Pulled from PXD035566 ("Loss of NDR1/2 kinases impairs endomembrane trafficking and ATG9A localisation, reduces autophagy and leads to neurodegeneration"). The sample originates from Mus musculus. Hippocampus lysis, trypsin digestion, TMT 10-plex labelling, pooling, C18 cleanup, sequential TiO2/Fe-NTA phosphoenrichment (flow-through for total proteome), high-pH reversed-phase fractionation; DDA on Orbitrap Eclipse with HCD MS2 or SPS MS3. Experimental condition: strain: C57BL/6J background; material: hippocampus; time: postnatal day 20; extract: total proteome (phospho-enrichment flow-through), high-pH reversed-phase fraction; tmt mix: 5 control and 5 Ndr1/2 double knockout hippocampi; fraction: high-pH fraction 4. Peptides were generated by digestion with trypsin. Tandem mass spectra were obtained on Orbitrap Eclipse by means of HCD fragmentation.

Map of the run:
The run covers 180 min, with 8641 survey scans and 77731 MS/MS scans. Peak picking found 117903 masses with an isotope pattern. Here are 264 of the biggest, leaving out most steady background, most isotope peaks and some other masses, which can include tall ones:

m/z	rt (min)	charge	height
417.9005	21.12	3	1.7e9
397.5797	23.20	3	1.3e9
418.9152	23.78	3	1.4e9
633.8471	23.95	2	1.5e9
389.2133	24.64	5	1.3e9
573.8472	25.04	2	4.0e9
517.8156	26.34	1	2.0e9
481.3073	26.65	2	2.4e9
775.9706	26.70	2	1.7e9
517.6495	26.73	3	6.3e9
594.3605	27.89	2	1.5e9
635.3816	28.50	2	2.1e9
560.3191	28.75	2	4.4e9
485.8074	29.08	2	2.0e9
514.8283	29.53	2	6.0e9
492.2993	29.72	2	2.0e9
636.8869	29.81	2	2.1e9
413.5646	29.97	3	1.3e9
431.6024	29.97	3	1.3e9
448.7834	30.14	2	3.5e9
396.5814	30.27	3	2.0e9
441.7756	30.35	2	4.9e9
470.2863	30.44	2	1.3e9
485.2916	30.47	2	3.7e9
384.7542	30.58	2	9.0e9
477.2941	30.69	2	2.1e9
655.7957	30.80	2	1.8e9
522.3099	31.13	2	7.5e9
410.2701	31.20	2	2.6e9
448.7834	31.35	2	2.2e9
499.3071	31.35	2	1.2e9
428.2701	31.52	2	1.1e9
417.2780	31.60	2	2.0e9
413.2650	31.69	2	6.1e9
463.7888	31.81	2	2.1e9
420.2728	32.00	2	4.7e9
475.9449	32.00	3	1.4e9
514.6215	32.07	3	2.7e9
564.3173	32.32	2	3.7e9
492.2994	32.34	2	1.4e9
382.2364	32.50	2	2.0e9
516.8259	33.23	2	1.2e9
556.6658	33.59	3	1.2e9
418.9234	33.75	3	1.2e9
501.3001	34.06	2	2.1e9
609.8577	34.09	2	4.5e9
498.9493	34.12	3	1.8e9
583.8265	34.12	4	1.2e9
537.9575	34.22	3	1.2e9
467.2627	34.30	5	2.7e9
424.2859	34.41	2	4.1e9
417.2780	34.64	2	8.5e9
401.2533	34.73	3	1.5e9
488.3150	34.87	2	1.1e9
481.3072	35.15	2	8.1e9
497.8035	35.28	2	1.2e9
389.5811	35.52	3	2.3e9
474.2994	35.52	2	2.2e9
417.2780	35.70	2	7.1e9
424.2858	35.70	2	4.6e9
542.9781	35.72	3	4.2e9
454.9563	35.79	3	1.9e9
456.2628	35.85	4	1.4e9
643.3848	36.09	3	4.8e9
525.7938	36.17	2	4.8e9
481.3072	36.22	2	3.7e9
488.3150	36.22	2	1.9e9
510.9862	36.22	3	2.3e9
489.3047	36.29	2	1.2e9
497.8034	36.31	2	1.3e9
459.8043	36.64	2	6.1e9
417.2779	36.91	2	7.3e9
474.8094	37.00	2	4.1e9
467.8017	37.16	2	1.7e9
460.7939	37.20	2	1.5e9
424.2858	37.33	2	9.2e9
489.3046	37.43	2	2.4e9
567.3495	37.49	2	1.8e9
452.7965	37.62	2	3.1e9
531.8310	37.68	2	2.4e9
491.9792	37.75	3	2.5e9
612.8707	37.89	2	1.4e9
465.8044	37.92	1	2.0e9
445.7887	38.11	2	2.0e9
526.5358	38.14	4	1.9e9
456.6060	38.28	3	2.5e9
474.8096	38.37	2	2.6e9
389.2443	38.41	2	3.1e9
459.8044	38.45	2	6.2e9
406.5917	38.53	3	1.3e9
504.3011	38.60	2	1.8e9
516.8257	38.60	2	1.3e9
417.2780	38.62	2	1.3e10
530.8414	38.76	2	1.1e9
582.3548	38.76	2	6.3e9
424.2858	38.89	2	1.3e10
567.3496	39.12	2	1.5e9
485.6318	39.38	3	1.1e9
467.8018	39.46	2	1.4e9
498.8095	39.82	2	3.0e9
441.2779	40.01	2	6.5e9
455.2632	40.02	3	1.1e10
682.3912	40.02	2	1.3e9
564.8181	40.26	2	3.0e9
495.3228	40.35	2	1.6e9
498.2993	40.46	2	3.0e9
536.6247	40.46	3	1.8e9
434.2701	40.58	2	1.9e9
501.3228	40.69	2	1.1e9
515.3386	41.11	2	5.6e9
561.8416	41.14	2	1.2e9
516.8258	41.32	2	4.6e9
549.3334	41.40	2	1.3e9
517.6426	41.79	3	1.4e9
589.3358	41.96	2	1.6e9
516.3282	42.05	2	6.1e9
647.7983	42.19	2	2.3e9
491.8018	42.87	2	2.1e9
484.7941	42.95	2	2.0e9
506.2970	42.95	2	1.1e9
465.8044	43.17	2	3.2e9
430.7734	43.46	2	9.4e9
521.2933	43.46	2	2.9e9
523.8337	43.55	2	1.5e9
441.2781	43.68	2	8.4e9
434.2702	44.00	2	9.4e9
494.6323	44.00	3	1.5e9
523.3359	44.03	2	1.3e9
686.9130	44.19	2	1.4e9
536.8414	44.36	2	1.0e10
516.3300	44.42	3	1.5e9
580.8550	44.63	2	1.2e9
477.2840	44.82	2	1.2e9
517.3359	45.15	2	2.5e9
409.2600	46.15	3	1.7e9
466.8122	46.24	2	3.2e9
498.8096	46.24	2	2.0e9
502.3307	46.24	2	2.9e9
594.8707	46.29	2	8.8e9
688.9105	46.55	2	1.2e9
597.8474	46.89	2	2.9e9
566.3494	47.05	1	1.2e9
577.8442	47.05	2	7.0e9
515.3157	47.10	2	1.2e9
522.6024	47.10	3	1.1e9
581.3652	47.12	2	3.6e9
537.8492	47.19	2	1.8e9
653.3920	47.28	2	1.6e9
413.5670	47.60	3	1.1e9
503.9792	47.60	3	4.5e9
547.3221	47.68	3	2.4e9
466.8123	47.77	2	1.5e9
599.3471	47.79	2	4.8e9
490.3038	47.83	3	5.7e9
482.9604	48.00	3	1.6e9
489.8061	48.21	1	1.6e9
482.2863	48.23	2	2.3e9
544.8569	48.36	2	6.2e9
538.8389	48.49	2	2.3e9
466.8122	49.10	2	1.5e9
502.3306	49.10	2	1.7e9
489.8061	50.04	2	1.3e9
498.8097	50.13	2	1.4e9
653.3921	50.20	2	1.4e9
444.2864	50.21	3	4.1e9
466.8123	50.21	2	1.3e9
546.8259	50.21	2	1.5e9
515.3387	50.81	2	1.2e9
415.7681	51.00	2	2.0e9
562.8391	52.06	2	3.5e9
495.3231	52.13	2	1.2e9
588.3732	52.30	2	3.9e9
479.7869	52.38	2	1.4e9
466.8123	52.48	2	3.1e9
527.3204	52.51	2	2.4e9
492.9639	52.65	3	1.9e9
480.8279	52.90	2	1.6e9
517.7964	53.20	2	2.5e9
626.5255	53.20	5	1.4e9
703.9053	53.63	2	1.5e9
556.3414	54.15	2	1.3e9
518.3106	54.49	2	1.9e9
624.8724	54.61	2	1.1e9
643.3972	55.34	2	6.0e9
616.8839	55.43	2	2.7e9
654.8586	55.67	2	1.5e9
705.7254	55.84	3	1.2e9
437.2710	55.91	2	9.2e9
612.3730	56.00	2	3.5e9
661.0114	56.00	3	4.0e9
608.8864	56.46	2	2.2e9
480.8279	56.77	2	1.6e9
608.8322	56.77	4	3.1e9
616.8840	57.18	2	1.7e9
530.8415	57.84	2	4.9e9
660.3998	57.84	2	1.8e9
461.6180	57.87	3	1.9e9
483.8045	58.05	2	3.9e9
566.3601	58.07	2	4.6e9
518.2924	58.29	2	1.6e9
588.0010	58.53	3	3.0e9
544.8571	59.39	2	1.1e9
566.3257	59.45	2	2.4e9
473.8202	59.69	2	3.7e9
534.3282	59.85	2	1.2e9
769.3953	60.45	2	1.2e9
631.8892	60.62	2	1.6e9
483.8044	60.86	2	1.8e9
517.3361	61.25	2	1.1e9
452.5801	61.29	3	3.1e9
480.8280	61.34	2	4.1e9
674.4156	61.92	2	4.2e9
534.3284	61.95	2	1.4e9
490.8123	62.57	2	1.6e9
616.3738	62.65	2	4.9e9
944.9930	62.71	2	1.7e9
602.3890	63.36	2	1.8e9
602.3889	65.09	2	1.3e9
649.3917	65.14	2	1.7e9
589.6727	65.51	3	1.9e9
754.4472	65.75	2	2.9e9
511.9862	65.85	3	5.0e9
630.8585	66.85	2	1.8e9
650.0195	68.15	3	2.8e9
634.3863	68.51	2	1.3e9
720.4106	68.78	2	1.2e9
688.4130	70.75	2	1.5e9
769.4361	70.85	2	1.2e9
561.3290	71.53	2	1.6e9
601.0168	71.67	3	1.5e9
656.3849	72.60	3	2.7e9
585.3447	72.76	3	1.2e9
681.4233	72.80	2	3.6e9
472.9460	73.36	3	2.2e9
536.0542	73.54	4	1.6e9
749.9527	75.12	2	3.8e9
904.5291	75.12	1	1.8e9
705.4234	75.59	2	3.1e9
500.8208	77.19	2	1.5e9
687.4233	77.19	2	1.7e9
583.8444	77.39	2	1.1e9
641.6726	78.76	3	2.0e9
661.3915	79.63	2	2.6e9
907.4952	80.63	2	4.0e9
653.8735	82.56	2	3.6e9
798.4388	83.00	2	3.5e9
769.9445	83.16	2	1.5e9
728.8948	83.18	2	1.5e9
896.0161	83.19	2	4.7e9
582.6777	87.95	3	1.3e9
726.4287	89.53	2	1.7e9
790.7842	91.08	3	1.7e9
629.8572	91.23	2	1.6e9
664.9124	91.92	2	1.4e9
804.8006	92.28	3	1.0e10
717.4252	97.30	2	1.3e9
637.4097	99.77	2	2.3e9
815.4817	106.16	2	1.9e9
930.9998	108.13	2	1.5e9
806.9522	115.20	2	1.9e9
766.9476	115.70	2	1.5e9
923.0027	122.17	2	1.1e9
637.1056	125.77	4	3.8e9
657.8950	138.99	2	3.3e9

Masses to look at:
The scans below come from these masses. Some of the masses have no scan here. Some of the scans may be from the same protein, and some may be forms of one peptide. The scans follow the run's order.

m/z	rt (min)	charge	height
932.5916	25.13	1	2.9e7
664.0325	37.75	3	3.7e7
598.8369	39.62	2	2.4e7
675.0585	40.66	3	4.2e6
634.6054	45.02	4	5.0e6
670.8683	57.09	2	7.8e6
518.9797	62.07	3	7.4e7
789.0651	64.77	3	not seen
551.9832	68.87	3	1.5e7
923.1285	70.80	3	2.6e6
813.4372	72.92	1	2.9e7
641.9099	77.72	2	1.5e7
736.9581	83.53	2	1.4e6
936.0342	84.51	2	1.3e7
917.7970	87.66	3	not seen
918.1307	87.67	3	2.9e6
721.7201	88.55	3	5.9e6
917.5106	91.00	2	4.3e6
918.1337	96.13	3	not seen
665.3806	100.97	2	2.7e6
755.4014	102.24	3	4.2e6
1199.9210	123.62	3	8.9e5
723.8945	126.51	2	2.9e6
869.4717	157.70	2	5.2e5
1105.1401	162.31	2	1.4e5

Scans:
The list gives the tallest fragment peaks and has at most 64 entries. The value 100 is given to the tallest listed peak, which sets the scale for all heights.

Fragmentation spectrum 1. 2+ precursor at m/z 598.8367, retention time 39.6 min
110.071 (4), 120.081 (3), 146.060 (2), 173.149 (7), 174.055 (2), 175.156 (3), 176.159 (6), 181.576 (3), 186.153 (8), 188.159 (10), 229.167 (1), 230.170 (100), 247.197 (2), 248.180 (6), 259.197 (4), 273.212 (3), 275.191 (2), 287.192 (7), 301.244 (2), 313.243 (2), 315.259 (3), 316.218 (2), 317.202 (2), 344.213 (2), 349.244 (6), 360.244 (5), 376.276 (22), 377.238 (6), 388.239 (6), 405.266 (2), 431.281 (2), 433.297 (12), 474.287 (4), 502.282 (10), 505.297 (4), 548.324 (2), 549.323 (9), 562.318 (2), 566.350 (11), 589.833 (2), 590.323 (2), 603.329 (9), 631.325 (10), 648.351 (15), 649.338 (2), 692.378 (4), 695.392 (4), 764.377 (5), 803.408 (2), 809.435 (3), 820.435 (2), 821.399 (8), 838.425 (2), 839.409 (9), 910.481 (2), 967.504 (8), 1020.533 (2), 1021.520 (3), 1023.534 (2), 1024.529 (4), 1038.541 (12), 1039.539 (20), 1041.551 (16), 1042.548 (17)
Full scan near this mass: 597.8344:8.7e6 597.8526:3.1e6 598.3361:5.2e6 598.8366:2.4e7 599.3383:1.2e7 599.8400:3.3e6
Proposed peptide: [TMT6plex]-FQGSDGK[TMT6plex]
Certainty: 0.99
Source protein: KH domain-containing, RNA-binding, signal transduction-associated protein 2 (Khdrbs2, Q9WU01) (or a close relative)
Labelled peaks: 230.17: intact tag | 376.28: y1 | 433.30: y2 | 821.40: b6 | 377.24: b1 | 349.24: a1 | 764.38: b5 | 505.30: b2 | 692.38: y5 | 120.08: F immonium | 562.32: b3 | 820.44: y6 | 548.32: y3 | 589.83: precursor-H2O²⁺ | 590.32: precursor-NH3²⁺ | 803.41: y6-NH3

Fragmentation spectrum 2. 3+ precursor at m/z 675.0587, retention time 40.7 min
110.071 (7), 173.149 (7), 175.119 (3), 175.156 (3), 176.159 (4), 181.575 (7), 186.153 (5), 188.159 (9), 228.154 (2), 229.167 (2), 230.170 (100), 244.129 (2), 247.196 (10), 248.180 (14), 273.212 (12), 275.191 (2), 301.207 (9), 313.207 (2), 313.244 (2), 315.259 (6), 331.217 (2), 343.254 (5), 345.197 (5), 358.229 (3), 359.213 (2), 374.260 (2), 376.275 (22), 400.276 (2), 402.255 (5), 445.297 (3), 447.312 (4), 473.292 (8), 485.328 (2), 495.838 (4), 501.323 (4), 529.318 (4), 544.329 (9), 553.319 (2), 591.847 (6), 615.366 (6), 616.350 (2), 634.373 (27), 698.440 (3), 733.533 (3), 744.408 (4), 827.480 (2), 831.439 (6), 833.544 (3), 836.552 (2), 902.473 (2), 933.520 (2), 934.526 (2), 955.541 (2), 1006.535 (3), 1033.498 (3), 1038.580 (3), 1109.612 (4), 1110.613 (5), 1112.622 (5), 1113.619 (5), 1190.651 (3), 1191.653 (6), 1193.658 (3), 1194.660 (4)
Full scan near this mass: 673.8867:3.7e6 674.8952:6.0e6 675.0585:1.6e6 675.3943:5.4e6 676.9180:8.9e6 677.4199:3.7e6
Proposed peptide: [TMT6plex]-ATAAAESSDGSIK[TMT6plex]K[TMT6plex]
Certainty: 0.99
Source protein: Kalirin (Kalrn, A2CG49)
Labelled peaks: 230.17: intact tag | 376.28: y1 | 273.21: a1 | 544.33: b4 | 301.21: b1 | 473.29: b3 | 831.44: b7 | 615.37: b5 | 402.26: b2 | 495.84: y5²⁺ | 744.41: b6 | 1033.50: b9 | 445.30: a3 | 733.53: y2 | 374.26: a2 | 244.13: internal TAA
Probably mixed in: [TMT6plex]-LGESTNAAK[TMT6plex], 2+, precursor 674.89. Ions: 400.28: b2 | 447.31: y2 | 529.32: b3 | 616.35: b4 | 902.47: b7 | 1006.54: y8

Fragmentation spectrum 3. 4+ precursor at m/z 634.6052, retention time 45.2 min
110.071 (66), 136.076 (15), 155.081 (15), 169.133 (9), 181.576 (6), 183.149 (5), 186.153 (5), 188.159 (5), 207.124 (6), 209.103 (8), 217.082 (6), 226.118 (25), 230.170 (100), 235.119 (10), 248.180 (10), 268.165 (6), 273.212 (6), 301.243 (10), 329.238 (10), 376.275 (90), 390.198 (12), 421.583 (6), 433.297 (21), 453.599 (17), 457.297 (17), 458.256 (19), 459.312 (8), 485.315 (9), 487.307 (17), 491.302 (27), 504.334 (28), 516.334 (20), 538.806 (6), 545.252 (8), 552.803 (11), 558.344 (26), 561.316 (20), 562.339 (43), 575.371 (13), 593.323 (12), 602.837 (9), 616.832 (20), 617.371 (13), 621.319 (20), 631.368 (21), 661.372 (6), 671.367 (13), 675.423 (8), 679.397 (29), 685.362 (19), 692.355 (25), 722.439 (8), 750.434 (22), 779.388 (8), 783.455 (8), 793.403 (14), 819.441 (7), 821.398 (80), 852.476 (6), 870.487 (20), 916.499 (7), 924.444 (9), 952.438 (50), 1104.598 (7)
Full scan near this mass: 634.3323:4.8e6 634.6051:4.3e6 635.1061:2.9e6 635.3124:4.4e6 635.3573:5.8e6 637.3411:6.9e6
Proposed peptide: [TMT6plex]-RK[TMT6plex]PEYEPIGSTDEAQK[TMT6plex]
Certainty: 0.99
Source protein: ADP-ribosylation factor GTPase-activating protein 3 (Arfgap3, Q9D8S3)
Labelled peaks: 230.17: intact tag | 376.28: y1 | 504.33: y2 | 558.34: y3-NH3 | 631.37: b6²⁺ | 453.60: b7³⁺ | 487.31: y2-NH3 | 136.08: Y immonium | 575.37: y3 | 485.32: b4²⁺ | 916.50: b12²⁺ | 819.44: y5 | 268.17: internal PIG
Probably mixed in: [TMT6plex]-NNYAEMHAYM[Oxidation]GK[TMT6plex], 3+, precursor 634.98. Ions: 433.30: y2 | 458.26: b2 | 621.32: b3 | 692.36: b4 | 821.40: b5 | 952.44: b6

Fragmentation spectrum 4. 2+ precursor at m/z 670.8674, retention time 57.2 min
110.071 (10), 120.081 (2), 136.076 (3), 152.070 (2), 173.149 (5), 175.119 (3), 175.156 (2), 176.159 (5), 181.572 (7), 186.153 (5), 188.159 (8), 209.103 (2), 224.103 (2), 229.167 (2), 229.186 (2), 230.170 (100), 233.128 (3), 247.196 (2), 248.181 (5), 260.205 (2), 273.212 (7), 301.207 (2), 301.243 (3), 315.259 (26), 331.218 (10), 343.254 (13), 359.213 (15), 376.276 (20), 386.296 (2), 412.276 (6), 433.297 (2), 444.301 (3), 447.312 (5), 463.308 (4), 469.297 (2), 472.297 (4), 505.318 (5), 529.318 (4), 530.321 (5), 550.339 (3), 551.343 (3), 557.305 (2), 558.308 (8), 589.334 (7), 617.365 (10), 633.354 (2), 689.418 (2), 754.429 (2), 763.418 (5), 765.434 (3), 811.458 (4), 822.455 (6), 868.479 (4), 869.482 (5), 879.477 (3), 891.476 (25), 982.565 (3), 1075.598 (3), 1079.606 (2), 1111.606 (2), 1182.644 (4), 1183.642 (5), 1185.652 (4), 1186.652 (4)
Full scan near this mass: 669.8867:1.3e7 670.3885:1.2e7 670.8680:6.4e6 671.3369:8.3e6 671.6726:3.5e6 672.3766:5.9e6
Proposed peptide: no peptide assigned

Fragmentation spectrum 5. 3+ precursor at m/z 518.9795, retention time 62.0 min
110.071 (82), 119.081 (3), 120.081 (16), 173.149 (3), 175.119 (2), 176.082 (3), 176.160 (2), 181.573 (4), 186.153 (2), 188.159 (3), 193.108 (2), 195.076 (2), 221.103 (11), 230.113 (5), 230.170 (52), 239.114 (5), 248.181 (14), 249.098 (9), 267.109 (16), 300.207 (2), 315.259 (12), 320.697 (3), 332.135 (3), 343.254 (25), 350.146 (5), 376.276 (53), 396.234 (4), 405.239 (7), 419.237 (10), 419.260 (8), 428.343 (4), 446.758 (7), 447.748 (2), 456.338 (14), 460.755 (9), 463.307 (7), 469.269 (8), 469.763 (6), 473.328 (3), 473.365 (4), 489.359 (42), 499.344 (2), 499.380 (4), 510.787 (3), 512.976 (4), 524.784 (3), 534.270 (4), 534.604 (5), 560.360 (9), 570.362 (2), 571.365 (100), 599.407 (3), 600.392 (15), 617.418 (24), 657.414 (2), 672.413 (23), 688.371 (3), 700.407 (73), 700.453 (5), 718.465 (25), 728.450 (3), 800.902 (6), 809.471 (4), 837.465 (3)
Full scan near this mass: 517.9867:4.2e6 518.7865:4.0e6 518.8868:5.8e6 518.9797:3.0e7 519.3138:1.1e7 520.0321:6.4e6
Proposed peptide: [TMT6plex]-LIDEHTQLK[TMT6plex]
Certainty: 0.99
Source protein: Kalirin (Kalrn, A2CG49)
Labelled peaks: 571.37: b3 | 110.07: H immonium | 700.41: b4 | 376.28: y1 | 230.17: intact tag | 489.36: y2 | 718.47: y4 | 343.25: b1 | 617.42: y3 | 672.41: a4 | 267.11: internal EH | 600.39: y3-NH3 | 456.34: b2 | 315.26: a1 | 221.10: internal HT-H2O | 419.24: b5²⁺ | 249.10: internal EH-H2O | 460.76: b6-H2O²⁺ | 419.26: y5-H2O²⁺ | 469.76: b6²⁺ | 230.11: internal TQ | 239.11: internal HT | 700.45: y4-H2O | 809.47: a5 | 428.34: a2 | 512.98: precursor-H2O³⁺ | 524.78: b7-H2O²⁺ | 599.41: y3-H2O | 837.47: b5

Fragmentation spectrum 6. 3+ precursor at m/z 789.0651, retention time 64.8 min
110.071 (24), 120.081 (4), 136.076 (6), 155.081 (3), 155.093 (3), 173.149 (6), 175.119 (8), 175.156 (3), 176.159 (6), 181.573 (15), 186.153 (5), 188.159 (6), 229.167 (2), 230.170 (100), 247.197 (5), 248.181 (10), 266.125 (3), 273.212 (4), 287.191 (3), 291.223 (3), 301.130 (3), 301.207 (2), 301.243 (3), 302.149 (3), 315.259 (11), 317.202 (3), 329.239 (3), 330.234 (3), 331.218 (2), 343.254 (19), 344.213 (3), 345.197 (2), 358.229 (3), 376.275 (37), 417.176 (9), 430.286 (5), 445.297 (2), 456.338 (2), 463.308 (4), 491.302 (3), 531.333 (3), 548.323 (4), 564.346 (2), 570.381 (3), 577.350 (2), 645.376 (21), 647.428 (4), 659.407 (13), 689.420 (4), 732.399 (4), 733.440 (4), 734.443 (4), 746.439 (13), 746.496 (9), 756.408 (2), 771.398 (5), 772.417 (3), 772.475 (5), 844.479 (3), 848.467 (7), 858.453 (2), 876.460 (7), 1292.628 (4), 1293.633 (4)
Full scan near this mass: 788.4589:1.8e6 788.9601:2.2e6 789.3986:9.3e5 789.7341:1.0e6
Proposed peptide: [TMT6plex]-ISTSNGSPGFDYHQPGDK[TMT6plex]
Certainty: 0.99
Source protein: Kalirin (Kalrn, A2CG49)
Labelled peaks: 230.17: intact tag | 376.28: y1 | 110.07: H immonium | 645.38: y4 | 343.25: b1 | 315.26: a1 | 417.18: internal PGFD | 876.46: b7 | 848.47: a7 | 136.08: Y immonium | 430.29: b2 | 1293.63: b11 isotope | 120.08: F immonium | 548.32: y3 | 1292.63: b11 | 531.33: b3 | 302.15: internal PGF | 491.30: y2 | 858.45: b7-H2O | 756.41: y5-NH3

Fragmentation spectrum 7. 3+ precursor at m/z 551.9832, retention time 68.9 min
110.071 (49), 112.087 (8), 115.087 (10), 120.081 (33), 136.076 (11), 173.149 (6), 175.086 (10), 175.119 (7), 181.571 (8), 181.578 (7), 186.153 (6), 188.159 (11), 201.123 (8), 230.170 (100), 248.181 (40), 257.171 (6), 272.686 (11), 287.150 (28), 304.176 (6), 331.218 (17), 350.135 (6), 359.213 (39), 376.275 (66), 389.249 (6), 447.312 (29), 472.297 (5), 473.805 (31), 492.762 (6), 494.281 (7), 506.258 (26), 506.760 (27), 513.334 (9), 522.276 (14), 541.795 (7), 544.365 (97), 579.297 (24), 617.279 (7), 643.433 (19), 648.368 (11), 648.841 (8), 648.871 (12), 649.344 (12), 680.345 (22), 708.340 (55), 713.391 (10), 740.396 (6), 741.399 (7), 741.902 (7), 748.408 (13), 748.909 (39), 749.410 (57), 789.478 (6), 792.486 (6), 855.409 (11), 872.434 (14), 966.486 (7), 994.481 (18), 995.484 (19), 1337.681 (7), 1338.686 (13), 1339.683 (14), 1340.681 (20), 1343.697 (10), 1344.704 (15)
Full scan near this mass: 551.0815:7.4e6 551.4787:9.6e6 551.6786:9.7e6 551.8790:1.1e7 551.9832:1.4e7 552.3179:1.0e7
Proposed peptide: [TMT6plex]-EYGEFRVPAK[TMT6plex]
Certainty: 0.99
Source protein: Kalirin (Kalrn, A2CG49)
Labelled peaks: 230.17: intact tag | 544.37: y3 | 376.28: y1 | 708.34: b4 | 359.21: b1 | 120.08: F immonium | 473.81: y6²⁺ | 447.31: y2 | 506.76: b6²⁺ isotope | 506.26: b6²⁺ | 579.30: b3 | 680.35: a4 | 643.43: y4 | 995.48: b6-NH3 isotope | 994.48: b6-NH3 | 331.22: a1 | 522.28: b2 | 648.87: y9²⁺ isotope | 272.69: y3²⁺ | 855.41: b5 | 648.37: y9²⁺ | 136.08: Y immonium | 112.09: R-NH3 immonium | 494.28: a2 | 304.18: internal FR | 350.14: internal YGE

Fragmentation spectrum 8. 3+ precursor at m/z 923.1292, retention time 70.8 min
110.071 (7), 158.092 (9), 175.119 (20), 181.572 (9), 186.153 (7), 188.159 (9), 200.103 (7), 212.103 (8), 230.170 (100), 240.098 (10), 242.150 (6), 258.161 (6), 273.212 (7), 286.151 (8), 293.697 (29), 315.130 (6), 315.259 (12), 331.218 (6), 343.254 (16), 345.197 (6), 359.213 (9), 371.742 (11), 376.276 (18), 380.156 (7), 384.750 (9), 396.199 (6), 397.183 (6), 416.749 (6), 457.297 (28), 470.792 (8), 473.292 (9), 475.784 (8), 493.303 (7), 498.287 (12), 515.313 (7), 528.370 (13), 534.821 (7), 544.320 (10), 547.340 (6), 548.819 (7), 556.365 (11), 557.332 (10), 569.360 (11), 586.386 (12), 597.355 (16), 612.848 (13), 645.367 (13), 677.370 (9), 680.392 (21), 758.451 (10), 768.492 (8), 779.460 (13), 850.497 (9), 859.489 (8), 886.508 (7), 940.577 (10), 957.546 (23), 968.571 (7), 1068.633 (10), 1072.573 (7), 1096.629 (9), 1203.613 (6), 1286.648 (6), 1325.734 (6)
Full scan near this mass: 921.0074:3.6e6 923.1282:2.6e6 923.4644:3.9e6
Proposed peptide: [TMT6plex]-ERVM[Oxidation]VATQQEM[Oxidation]MDAQLTLQQR
Certainty: 0.85
Alternatives: [TMT6plex]-ERVMVATQQEM[Oxidation]M[Oxidation]DAQLTLQQR (0.10); [TMT6plex]-ERVM[Oxidation]VATQQEMM[Oxidation]DAQLTLQQR (0.05)
The doubt is over which residue is modified.
Source protein: NADH dehydrogenase [ubiquinone] 1 beta subcomplex subunit 7 (Ndufb7, Q9CR61)
Labelled peaks for the first candidate: 230.17: intact tag | 957.55: y8 | 175.12: y1 | 597.36: b3-NH3 | 645.37: y5 | 498.29: b2-NH3 | 586.39: a3 | 758.45: y6 | 544.32: y4 | 359.21: b1 | 1096.63: b8-CH4SO | 158.09: y1-NH3 | 286.15: y2-NH3 | 1072.57: y9 | 515.31: b2 | 968.57: b7-CH4SO | 886.51: y7 | 1203.61: y10 | 258.16: b2²⁺ | 315.13: internal DAQ | 331.22: a1 | 1286.65: y11-CH4SO

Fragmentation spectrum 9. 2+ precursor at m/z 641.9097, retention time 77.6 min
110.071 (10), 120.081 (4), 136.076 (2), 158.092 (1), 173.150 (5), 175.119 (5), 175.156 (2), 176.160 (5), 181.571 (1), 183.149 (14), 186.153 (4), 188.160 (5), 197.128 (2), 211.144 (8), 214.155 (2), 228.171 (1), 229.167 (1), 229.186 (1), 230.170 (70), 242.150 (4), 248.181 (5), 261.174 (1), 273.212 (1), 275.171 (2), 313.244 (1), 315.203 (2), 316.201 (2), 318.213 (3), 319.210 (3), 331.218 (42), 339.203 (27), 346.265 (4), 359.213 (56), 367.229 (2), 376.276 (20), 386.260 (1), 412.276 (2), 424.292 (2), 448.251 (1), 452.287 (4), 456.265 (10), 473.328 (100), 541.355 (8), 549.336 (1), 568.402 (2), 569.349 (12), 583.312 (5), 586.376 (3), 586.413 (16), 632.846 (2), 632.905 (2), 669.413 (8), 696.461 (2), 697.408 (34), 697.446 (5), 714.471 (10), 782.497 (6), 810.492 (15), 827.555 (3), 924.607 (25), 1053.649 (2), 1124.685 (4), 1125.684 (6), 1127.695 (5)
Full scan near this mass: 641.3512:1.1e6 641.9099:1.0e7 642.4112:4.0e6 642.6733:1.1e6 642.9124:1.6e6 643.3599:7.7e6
Proposed peptide: [TMT6plex]-EPIQLPK[TMT6plex]
Certainty: 0.99
Source protein: Kalirin (Kalrn, A2CG49)
Labelled peaks: 473.33: y2 | 230.17: intact tag | 359.21: b1 | 331.22: a1 | 697.41: b4 | 339.20: internal PIQ | 924.61: y6 | 376.28: y1 | 586.41: y3 | 810.49: b5 | 183.15: internal PI-CO | 569.35: b3 | 714.47: y4 | 456.27: b2 | 669.41: a4 | 541.36: a3 | 211.14: internal PI | 782.50: a5 | 697.45: y4-NH3 | 242.15: internal IQ | 452.29: internal PIQL | 827.56: y5 | 696.46: y4-H2O | 214.16: internal IQ-CO | 632.91: precursor-H2O²⁺ | 568.40: y3-H2O | 549.34: internal PIQLP

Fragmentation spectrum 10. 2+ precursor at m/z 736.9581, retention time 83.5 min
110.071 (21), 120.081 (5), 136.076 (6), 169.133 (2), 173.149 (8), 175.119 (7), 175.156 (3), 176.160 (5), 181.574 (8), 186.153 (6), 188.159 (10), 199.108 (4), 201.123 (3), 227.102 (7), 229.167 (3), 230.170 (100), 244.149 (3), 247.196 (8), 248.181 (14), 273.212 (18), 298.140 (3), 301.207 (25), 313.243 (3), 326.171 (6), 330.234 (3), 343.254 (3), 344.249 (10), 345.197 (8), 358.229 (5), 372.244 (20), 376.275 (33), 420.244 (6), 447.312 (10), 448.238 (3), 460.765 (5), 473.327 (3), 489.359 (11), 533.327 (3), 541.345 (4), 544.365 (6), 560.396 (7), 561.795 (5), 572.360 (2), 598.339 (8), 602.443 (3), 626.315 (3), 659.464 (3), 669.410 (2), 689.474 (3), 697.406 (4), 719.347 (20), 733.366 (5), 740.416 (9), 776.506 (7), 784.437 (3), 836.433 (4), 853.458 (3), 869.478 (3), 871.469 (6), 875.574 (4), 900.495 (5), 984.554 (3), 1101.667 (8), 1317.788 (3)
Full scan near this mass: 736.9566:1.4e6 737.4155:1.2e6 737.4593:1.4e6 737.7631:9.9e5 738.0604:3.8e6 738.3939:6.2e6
Proposed peptide: [TMT6plex]-AAPEVSSIIK[TMT6plex]
Certainty: 0.99
Source protein: ADP-ribosylation factor GTPase-activating protein 3 (Arfgap3, Q9D8S3)
Labelled peaks: 230.17: intact tag | 376.28: y1 | 301.21: b1 | 372.24: b2 | 273.21: a1 | 489.36: y2 | 344.25: a2 | 598.34: b4 | 1101.67: y8 | 776.51: y5 | 326.17: internal PEV | 871.47: b7 | 875.57: y6 | 697.41: b5 | 689.47: y4 | 853.46: b7-H2O | 602.44: y3 | 984.55: b8 | 298.14: internal APE | 784.44: b6 | 669.41: a5

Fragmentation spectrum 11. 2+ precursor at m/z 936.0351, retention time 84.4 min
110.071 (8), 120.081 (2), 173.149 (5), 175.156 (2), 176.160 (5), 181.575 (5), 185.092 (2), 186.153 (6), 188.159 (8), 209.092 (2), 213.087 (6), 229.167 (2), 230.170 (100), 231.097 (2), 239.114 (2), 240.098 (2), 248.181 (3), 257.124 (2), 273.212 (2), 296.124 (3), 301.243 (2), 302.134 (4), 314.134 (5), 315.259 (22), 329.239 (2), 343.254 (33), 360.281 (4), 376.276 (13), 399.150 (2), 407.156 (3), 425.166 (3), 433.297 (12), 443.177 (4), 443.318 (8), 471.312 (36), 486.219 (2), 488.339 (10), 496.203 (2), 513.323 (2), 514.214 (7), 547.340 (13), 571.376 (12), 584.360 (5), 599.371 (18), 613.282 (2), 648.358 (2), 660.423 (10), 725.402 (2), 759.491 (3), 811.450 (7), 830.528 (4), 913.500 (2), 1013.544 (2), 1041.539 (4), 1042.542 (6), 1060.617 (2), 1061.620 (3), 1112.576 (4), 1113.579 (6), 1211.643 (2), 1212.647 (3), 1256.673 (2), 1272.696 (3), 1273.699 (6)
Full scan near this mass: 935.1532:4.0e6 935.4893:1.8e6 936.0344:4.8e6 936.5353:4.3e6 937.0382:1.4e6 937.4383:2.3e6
Proposed peptide: [TMT6plex]-LQQPDTEAVLNGK[TMT6plex]
Certainty: 0.99
Source protein: Methylosome subunit pICln (Clns1a, Q61189)
Labelled peaks: 230.17: intact tag | 471.31: b2 | 343.25: b1 | 315.26: a1 | 599.37: b3 | 376.28: y1 | 547.34: y3 | 571.38: a3 | 433.30: y2 | 660.42: y4 | 443.32: a2 | 514.21: internal PDTEA | 811.45: b5 | 213.09: internal PD | 314.13: internal PDT | 1112.58: b8 | 1041.54: b7 | 443.18: internal PDTE | 830.53: y6 | 302.13: internal TEA | 296.12: internal PDT-H2O | 759.49: y5 | 1272.70: y10 | 257.12: internal QQ | 231.10: internal TE | 613.28: internal PDTEAV | 1211.64: b9 | 185.09: internal PD-CO | 1013.54: a7 | 1060.62: y8

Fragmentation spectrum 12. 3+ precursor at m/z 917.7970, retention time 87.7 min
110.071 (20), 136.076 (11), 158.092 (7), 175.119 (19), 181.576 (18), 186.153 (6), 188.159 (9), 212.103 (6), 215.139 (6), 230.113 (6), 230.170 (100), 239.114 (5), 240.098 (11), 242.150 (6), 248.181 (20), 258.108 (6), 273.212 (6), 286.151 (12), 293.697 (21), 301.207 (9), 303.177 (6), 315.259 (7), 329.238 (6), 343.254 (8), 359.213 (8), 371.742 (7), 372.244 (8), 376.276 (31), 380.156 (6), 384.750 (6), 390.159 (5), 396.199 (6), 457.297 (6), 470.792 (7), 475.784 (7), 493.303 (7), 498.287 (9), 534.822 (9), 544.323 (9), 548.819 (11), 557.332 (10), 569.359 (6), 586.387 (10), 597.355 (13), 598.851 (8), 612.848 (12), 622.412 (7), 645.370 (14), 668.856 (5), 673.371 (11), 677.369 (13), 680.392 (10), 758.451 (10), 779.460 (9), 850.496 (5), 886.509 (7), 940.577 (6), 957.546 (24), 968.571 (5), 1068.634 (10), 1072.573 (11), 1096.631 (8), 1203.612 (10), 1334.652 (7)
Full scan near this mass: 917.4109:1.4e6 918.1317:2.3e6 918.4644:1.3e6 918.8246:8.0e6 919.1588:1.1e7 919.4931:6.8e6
Relative to scan 8, this peptide measures about 16.00 Da lighter. Shared peaks include that scan's y1, y4, y5, y6, y7, y8, y9 and y10.
Proposed peptide: [TMT6plex]-ERVM[Oxidation]VATQQEMMDAQLTLQQR
Certainty: 0.90
Alternatives: [TMT6plex]-ERVMVATQQEM[Oxidation]MDAQLTLQQR (0.10)
The doubt is over which residue is modified.
Source protein: NADH dehydrogenase [ubiquinone] 1 beta subcomplex subunit 7 (Ndufb7, Q9CR61)
Labelled peaks for the first candidate: 230.17: intact tag | 957.55: y8 | 175.12: y1 | 645.37: y5 | 597.36: b3-NH3 | 286.15: y2-NH3 | 1072.57: y9 | 1203.61: y10 | 758.45: y6 | 586.39: a3 | 498.29: b2-NH3 | 544.32: y4 | 1096.63: b8-CH4SO | 359.21: b1 | 1334.65: y11 | 886.51: y7 | 158.09: y1-NH3 | 303.18: y2 | 968.57: b7-CH4SO

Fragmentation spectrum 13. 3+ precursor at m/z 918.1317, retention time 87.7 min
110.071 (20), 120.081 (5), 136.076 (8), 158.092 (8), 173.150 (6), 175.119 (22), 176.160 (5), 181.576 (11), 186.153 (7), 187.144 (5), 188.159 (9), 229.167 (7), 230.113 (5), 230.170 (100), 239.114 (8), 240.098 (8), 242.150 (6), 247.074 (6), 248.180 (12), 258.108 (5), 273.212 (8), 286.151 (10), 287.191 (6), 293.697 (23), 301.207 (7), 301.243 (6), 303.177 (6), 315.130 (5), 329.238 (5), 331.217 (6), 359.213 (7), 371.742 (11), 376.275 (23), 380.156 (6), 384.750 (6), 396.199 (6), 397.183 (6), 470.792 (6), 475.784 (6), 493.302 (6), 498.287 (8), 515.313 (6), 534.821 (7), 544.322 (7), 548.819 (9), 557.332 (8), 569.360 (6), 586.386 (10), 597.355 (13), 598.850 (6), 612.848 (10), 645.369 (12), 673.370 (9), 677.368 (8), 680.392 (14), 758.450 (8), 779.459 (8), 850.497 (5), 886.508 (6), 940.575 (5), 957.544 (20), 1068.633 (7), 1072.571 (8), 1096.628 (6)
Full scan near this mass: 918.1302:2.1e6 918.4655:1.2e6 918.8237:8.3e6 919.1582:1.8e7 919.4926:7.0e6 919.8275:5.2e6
Proposed peptide: [TMT6plex]-ERVMVATQQEMM[Oxidation]DAQLTLQQR picked at isotope +1
Certainty: 0.40
Alternatives: [TMT6plex]-ERVMVATQQEM[Oxidation]MDAQLTLQQR picked at isotope +1 (0.40); [TMT6plex]-ERVM[Oxidation]VATQQEMMDAQLTLQQR picked at isotope +1 (0.20)
The doubt is over which residue is modified.
Source protein: NADH dehydrogenase [ubiquinone] 1 beta subcomplex subunit 7 (Ndufb7, Q9CR61)
Labelled peaks for the first candidate: 230.17: intact tag | 175.12: y1 | 957.54: y8 | 597.36: b3-NH3 | 645.37: y5 | 586.39: a3 | 286.15: y2-NH3 | 1072.57: y9 | 758.45: y6 | 158.09: y1-NH3 | 498.29: b2-NH3 | 544.32: y4 | 359.21: b1 | 303.18: y2 | 331.22: a1 | 886.51: y7 | 515.31: b2 | 315.13: internal DAQ

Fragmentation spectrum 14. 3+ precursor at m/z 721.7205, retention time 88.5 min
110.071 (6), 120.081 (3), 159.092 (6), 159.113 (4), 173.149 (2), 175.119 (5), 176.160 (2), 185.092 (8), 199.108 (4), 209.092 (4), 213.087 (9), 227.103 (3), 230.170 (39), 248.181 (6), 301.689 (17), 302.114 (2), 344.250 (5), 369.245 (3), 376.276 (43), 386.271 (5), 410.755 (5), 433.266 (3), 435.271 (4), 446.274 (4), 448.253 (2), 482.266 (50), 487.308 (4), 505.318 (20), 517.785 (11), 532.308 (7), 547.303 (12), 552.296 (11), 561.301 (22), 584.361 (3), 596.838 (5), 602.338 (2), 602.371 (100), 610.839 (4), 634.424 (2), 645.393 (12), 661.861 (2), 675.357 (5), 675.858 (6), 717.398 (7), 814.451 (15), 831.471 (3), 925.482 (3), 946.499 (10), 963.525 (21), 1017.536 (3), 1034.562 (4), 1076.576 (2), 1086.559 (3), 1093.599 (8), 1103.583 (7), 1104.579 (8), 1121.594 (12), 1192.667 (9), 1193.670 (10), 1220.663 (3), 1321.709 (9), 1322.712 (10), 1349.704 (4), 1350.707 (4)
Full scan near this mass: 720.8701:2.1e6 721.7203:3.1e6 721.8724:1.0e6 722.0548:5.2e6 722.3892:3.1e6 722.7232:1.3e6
Proposed peptide: [TMT6plex]-RYLWDASVEPDPEK[TMT6plex]
Certainty: 0.99
Source protein: NADH dehydrogenase [ubiquinone] 1 beta subcomplex subunit 7 (Ndufb7, Q9CR61)
Labelled peaks: 602.37: y3 | 482.27: b5²⁺ | 376.28: y1 | 230.17: intact tag | 561.30: b7²⁺ | 963.53: b5 | 505.32: y2 | 301.69: y3²⁺ | 814.45: y5 | 645.39: b3-NH3 | 1121.59: b7 | 517.79: b6²⁺ | 552.30: b7-H2O²⁺ | 1193.67: a8 isotope | 1322.71: a9 isotope | 946.50: b5-NH3 | 1192.67: a8 | 1321.71: a9 | 213.09: internal PD | 185.09: internal PD-CO | 1104.58: b7-H2O isotope | 1093.60: a7 | 717.40: y4 | 532.31: b2-NH3 | 1103.58: b7-H2O | 675.86: b9²⁺ isotope | 159.09: W immonium | 386.27: b1 | 675.36: b9²⁺ | 1350.71: b9 isotope | 487.31: y2-H2O | 1349.70: b9 | 209.09: internal EP-H2O | 610.84: b8²⁺ | 1034.56: b6 | 199.11: internal EP-CO | 584.36: y3-H2O | 227.10: internal EP | 1220.66: b8 | 1017.54: b6-NH3 | 831.47: b4-NH3 | 925.48: y6-H2O | 634.42: a3 | 302.11: internal WD

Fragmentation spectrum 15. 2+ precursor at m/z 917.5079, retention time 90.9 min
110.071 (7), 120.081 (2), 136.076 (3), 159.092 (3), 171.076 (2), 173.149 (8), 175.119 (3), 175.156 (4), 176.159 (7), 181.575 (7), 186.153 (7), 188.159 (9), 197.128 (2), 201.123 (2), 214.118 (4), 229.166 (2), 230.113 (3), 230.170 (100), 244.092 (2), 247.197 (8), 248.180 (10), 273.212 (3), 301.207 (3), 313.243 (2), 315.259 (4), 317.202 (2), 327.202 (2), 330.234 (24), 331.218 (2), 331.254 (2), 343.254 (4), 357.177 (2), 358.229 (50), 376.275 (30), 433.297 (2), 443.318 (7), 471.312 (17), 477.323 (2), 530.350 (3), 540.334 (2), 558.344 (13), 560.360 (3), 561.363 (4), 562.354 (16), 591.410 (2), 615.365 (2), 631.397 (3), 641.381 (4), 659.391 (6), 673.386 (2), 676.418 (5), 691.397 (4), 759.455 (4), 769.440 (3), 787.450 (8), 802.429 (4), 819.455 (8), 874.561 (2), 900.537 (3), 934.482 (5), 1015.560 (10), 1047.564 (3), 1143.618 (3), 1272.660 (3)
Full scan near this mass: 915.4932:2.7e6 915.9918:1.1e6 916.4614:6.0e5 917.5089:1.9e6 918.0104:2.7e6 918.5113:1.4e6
Proposed peptide: [TMT6plex]-QISTQLDQEWK[TMT6plex]
Certainty: 0.99
Source protein: Kalirin (Kalrn, A2CG49)
Labelled peaks: 230.17: intact tag | 358.23: b1 | 376.28: y1 | 330.23: a1 | 471.31: b2 | 562.35: y2 | 558.34: b3 | 1015.56: b7 | 819.46: y4 | 787.45: b5 | 443.32: a2 | 659.39: b4 | 934.48: y5 | 691.40: y3 | 759.46: a5 | 802.43: y4-NH3 | 641.38: b4-H2O | 900.54: b6 | 1047.56: y6 | 1272.66: b9 | 159.09: W immonium | 230.11: internal TQ | 631.40: a4 | 1143.62: b8 | 769.44: b5-H2O | 530.35: a3 | 244.09: internal DQ | 357.18: internal QLD | 201.12: internal IS | 673.39: y3-H2O | 540.33: b3-H2O

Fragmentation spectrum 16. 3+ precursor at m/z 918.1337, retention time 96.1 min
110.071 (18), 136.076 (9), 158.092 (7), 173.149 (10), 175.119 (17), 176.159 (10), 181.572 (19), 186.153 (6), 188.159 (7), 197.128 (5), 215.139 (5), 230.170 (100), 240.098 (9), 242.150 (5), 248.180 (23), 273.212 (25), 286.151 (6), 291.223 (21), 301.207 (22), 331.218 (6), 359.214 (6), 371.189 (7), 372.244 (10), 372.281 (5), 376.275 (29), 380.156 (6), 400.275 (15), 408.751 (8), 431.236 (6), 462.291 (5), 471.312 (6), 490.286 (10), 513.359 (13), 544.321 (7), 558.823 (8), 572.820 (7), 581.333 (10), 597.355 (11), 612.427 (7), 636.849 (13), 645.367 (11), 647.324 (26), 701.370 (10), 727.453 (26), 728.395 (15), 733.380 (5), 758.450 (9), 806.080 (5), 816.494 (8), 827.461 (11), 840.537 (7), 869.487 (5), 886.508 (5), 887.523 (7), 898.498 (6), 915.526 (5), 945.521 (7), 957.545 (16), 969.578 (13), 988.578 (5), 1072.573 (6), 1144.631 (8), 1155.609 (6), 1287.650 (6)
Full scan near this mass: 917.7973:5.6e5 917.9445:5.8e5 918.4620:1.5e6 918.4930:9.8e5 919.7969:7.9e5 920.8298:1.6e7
Proposed peptide: [TMT6plex]-ERVMVATQQEMM[Oxidation]DAQLTLQQR picked at isotope +1
Certainty: 0.55
Alternatives: [TMT6plex]-ERVMVATQQEM[Oxidation]MDAQLTLQQR picked at isotope +1 (0.45)
The doubt is over which residue is modified.
Source protein: NADH dehydrogenase [ubiquinone] 1 beta subcomplex subunit 7 (Ndufb7, Q9CR61)
Labelled peaks for the first candidate: 230.17: intact tag | 175.12: y1 | 957.55: y8 | 728.40: b4-NH3 | 636.85: b9²⁺ | 645.37: y5 | 827.46: b5-NH3 | 597.36: b3-NH3 | 701.37: b10²⁺ | 758.45: y6 | 1144.63: b8 | 572.82: b8²⁺ | 544.32: y4 | 158.09: y1-NH3 | 1155.61: y10-CH4SO | 359.21: b1 | 1072.57: y9 | 331.22: a1 | 898.50: b6-NH3 | 286.15: y2-NH3 | 431.24: y3 | 886.51: y7 | 869.49: y7-NH3 | 915.53: b6

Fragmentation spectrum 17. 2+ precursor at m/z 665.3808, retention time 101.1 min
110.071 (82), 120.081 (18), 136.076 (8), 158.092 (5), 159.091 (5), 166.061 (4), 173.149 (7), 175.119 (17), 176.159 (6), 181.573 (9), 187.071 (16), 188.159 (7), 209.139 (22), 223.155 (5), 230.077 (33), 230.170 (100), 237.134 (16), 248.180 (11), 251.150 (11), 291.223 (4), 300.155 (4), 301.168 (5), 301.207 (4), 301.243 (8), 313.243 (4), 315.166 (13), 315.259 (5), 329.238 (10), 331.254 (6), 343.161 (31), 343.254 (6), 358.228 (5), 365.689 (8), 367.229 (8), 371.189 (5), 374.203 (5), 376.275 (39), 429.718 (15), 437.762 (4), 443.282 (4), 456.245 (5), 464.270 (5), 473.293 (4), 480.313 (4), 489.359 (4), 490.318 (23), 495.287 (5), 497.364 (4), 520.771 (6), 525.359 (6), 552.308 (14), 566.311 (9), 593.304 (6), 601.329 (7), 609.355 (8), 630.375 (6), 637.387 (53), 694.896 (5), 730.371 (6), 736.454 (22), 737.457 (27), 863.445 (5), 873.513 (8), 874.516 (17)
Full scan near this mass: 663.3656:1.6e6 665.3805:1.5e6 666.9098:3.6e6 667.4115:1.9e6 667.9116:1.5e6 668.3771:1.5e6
Proposed peptide: none found

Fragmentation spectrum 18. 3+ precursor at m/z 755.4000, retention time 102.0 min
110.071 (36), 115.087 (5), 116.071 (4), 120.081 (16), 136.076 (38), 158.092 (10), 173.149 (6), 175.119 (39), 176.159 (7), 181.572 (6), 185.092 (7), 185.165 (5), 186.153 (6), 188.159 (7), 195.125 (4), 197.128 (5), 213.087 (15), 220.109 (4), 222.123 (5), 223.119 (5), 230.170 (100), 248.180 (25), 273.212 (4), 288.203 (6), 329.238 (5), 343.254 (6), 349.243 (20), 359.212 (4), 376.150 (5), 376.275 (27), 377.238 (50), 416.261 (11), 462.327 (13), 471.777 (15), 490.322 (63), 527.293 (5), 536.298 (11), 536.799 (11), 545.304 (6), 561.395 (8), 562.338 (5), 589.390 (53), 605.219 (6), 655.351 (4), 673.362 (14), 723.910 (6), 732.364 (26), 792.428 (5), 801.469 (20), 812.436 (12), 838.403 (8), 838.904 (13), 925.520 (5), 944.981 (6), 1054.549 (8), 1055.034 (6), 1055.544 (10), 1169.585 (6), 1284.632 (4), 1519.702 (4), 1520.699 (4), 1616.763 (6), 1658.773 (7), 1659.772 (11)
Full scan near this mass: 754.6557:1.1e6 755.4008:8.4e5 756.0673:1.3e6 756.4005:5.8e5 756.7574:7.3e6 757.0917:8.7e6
Proposed peptide: [TMT6plex]-FLVPDYNDEIRQEQLR
Certainty: 0.99
Source protein: KH domain-containing, RNA-binding, signal transduction-associated protein 2 (Khdrbs2, Q9WU01)
Labelled peaks: 230.17: intact tag | 490.32: b2 | 589.39: b3 | 377.24: b1 | 175.12: y1 | 136.08: Y immonium | 732.36: y11²⁺ | 801.47: b5 | 349.24: a1 | 120.08: F immonium | 213.09: internal PD | 471.78: y7²⁺ | 673.36: y5 | 462.33: a2 | 838.90: y13²⁺ isotope | 812.44: y6-NH3 | 536.80: y8²⁺ isotope | 416.26: y3 | 1659.77: y13-NH3 isotope | 536.30: y8²⁺ | 158.09: y1-NH3 | 561.40: a3 | 838.40: y13²⁺ | 1658.77: y13-NH3 | 185.09: internal PD-CO | 288.20: y2 | 545.30: y4 | 605.22: internal PDYND | 1169.59: y9-NH3 | 527.29: y4-H2O | 925.52: y7-NH3 | 376.15: internal PDY | 197.13: internal VP | 655.35: y5-H2O

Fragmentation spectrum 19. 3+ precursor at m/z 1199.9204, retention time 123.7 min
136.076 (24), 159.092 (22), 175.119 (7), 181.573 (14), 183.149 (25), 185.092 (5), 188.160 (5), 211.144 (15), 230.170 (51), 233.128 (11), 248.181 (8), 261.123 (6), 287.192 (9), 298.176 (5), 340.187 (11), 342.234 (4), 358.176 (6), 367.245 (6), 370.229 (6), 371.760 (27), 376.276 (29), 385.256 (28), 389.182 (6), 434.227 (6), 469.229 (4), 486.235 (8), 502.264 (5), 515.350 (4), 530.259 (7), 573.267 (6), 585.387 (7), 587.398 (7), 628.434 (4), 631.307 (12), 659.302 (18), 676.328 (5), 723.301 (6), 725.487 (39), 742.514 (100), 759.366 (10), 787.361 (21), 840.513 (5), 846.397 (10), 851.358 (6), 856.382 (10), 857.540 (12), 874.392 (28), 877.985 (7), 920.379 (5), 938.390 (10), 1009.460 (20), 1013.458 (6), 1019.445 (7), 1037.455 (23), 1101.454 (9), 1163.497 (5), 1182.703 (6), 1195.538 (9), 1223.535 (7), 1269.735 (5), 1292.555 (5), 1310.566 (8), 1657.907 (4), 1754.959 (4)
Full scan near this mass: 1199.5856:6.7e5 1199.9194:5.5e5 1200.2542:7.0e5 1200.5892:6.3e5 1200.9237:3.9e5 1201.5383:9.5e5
Proposed peptide: unassigned
Some peaks fit a peptide that may have been co-isolated: [TMT6plex]-GM[Oxidation]C[Carbamidomethyl]EQSYWSPLEEPPYQSPLDDPLRK[TMT6plex], 3+, precursor 1199.59. Ions: 376.28: y1 | 434.23: b2 | 723.30: b4 | 742.51: y4 | 851.36: b5 | 857.54: y5 | 938.39: b6 | 1101.45: b7 | 1182.70: y8 | 1269.74: y9 | 1657.91: y12 | 1754.96: y13

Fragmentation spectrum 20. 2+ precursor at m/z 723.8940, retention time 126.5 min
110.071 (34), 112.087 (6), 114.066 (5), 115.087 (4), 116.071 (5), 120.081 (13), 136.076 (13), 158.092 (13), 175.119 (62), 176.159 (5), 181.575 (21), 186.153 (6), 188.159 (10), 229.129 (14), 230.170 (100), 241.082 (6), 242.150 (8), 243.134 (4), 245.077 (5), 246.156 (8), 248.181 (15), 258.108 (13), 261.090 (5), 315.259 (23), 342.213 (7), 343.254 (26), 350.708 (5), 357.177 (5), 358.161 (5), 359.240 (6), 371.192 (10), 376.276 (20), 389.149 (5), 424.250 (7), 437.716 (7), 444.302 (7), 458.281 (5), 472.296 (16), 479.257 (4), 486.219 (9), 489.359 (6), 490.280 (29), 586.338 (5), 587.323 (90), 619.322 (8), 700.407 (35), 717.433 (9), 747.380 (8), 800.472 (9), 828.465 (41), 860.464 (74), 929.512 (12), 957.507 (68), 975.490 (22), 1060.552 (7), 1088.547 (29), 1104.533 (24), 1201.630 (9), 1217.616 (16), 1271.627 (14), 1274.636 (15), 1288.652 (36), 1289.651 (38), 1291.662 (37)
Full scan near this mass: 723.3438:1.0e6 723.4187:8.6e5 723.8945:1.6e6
Proposed peptide: [TMT6plex]-LEDLQEMLAR
Certainty: 0.99
Source protein: Kalirin (Kalrn, A2CG49)
Labelled peaks: 230.17: intact tag | 587.32: b3 | 860.46: y7 | 957.51: b6 | 175.12: y1 | 828.47: b5 | 700.41: b4 | 490.28: y4 | 1088.55: b7 | 343.25: b1 | 1104.53: y9 | 315.26: a1 | 975.49: y8 | 472.30: b2 | 229.13: y2-NH3 | 258.11: internal QE | 158.09: y1-NH3 | 929.51: a6 | 371.19: internal LQE | 800.47: a5 | 1201.63: b8 | 486.22: internal EDLQ | 747.38: y6 | 242.15: internal LQ | 246.16: y2 | 619.32: y5 | 342.21: y3-NH3 | 1060.55: a7 | 444.30: a2 | 359.24: y3 | 112.09: R-NH3 immonium | 389.15: internal QEM | 245.08: internal ED | 261.09: internal EM | 358.16: internal EDL | 357.18: internal DLQ

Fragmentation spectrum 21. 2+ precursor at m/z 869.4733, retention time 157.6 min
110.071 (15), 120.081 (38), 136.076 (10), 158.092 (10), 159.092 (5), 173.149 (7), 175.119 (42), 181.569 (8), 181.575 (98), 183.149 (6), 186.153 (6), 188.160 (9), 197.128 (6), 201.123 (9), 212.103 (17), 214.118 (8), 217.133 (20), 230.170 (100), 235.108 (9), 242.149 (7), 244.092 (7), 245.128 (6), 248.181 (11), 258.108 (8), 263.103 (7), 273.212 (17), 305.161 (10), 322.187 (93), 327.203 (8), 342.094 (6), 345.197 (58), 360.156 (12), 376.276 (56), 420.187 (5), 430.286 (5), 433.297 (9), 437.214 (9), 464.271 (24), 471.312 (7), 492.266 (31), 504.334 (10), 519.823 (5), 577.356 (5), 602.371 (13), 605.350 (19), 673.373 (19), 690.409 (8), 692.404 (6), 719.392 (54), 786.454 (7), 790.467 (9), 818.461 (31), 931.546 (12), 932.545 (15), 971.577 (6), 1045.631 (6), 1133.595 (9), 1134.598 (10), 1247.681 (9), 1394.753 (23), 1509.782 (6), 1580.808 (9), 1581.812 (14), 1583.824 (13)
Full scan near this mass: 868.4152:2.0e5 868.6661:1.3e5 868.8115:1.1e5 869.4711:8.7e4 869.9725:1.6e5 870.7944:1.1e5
Proposed peptide: [TMT6plex]-DFINVILQEDFR
Certainty: 0.99
Source protein: Kalirin (Kalrn, A2CG49)
Labelled peaks: 230.17: intact tag | 322.19: y2 | 345.20: b1 | 719.39: b4 | 175.12: y1 | 120.08: F immonium | 818.46: b5 | 492.27: b2 | 464.27: a2 | 605.35: b3 | 931.55: b6 | 1134.60: y9 isotope | 305.16: y2-NH3 | 158.09: y1-NH3 | 437.21: y3 | 790.47: a5 | 1133.60: y9 | 327.20: internal INV | 420.19: y3-NH3 | 577.36: a3

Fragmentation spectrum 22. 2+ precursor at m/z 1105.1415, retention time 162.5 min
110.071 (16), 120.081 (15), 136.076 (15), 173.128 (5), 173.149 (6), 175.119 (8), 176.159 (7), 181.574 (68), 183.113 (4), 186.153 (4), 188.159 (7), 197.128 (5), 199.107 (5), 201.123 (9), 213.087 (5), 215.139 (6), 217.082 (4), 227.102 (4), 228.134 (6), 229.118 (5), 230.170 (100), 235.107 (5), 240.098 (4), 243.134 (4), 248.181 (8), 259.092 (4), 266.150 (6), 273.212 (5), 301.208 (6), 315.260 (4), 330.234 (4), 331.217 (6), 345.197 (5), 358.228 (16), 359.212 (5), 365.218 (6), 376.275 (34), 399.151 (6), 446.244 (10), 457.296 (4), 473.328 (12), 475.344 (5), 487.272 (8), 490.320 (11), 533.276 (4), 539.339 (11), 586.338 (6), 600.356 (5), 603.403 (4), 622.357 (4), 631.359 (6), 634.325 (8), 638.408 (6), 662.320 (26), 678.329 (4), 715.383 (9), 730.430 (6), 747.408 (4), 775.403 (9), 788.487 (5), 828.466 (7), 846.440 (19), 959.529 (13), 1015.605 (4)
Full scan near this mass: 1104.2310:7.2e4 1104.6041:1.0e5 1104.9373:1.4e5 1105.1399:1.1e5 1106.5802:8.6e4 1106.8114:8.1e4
Proposed peptide: [TMT6plex]-TDSEIALLEGLTVVYK[TMT6plex]
Certainty: 0.99
Source protein: Coatomer subunit zeta-1 (Copz1, P61924)
Labelled peaks: 230.17: intact tag | 376.28: y1 | 662.32: b4 | 846.44: b6 | 136.08: Y immonium | 959.53: b7 | 539.34: y2 | 446.24: b2 | 775.40: b5 | 634.33: a4 | 331.22: b1 | 638.41: y3 | 747.41: a5 | 533.28: b3

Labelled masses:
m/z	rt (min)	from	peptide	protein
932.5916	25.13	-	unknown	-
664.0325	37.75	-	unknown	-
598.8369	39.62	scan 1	[TMT6plex]-FQGSDGK[TMT6plex]	Khdrbs2 (or a close relative)
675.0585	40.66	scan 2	[TMT6plex]-ATAAAESSDGSIK[TMT6plex]K[TMT6plex]	Kalrn
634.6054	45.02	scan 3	[TMT6plex]-RK[TMT6plex]PEYEPIGSTDEAQK[TMT6plex]	Arfgap3
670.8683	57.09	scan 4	unknown	-
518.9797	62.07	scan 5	[TMT6plex]-LIDEHTQLK[TMT6plex]	Kalrn
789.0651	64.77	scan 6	[TMT6plex]-ISTSNGSPGFDYHQPGDK[TMT6plex]	Kalrn
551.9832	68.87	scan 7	[TMT6plex]-EYGEFRVPAK[TMT6plex]	Kalrn
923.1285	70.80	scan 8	[TMT6plex]-ERVM[Oxidation]VATQQEM[Oxidation]MDAQLTLQQR (site uncertain)	Ndufb7
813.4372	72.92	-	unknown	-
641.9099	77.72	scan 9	[TMT6plex]-EPIQLPK[TMT6plex]	Kalrn
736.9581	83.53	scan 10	[TMT6plex]-AAPEVSSIIK[TMT6plex]	Arfgap3
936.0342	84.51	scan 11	[TMT6plex]-LQQPDTEAVLNGK[TMT6plex]	Clns1a
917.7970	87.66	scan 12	[TMT6plex]-ERVM[Oxidation]VATQQEMMDAQLTLQQR (site uncertain)	Ndufb7
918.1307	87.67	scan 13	[TMT6plex]-ERVMVATQQEMM[Oxidation]DAQLTLQQR picked at isotope +1 (site uncertain)	Ndufb7
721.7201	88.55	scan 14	[TMT6plex]-RYLWDASVEPDPEK[TMT6plex]	Ndufb7
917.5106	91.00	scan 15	[TMT6plex]-QISTQLDQEWK[TMT6plex]	Kalrn
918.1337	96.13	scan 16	[TMT6plex]-ERVMVATQQEMM[Oxidation]DAQLTLQQR picked at isotope +1 (site uncertain)	Ndufb7
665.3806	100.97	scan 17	unknown	-
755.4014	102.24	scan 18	[TMT6plex]-FLVPDYNDEIRQEQLR	Khdrbs2
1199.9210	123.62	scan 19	unknown	-
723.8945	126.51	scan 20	[TMT6plex]-LEDLQEMLAR	Kalrn
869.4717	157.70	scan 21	[TMT6plex]-DFINVILQEDFR	Kalrn
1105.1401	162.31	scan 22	[TMT6plex]-TDSEIALLEGLTVVYK[TMT6plex]	Copz1

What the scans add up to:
- Scans 1 and 18: 2 peptides of KH domain-containing, RNA-binding, signal transduction-associated protein 2 (Khdrbs2, Q9WU01). These scans cover residues 35-41 and 158-173 of its 349 residues. 1 of the peptides could also come from a close relative.
- Scans 2, 5, 6, 7, 9, 15, 20 and 21: 8 peptides of Kalirin (Kalrn, A2CG49). These scans cover residues 186-195, 208-216, 373-383, 1146-1155, 1565-1571, 2262-2279, 2358-2371 and 2885-2896 of its 2964 residues.
- Scans 3 and 10: 2 peptides of ADP-ribosylation factor GTPase-activating protein 3 (Arfgap3, Q9D8S3). These scans cover residues 206-215 and 411-426 of its 523 residues.
- Scans 8, 12, 13, 14 and 16: 2 peptides of NADH dehydrogenase [ubiquinone] 1 beta subcomplex subunit 7 (Ndufb7, Q9CR61). These scans cover residues 8-21 and 36-56 of its 137 residues.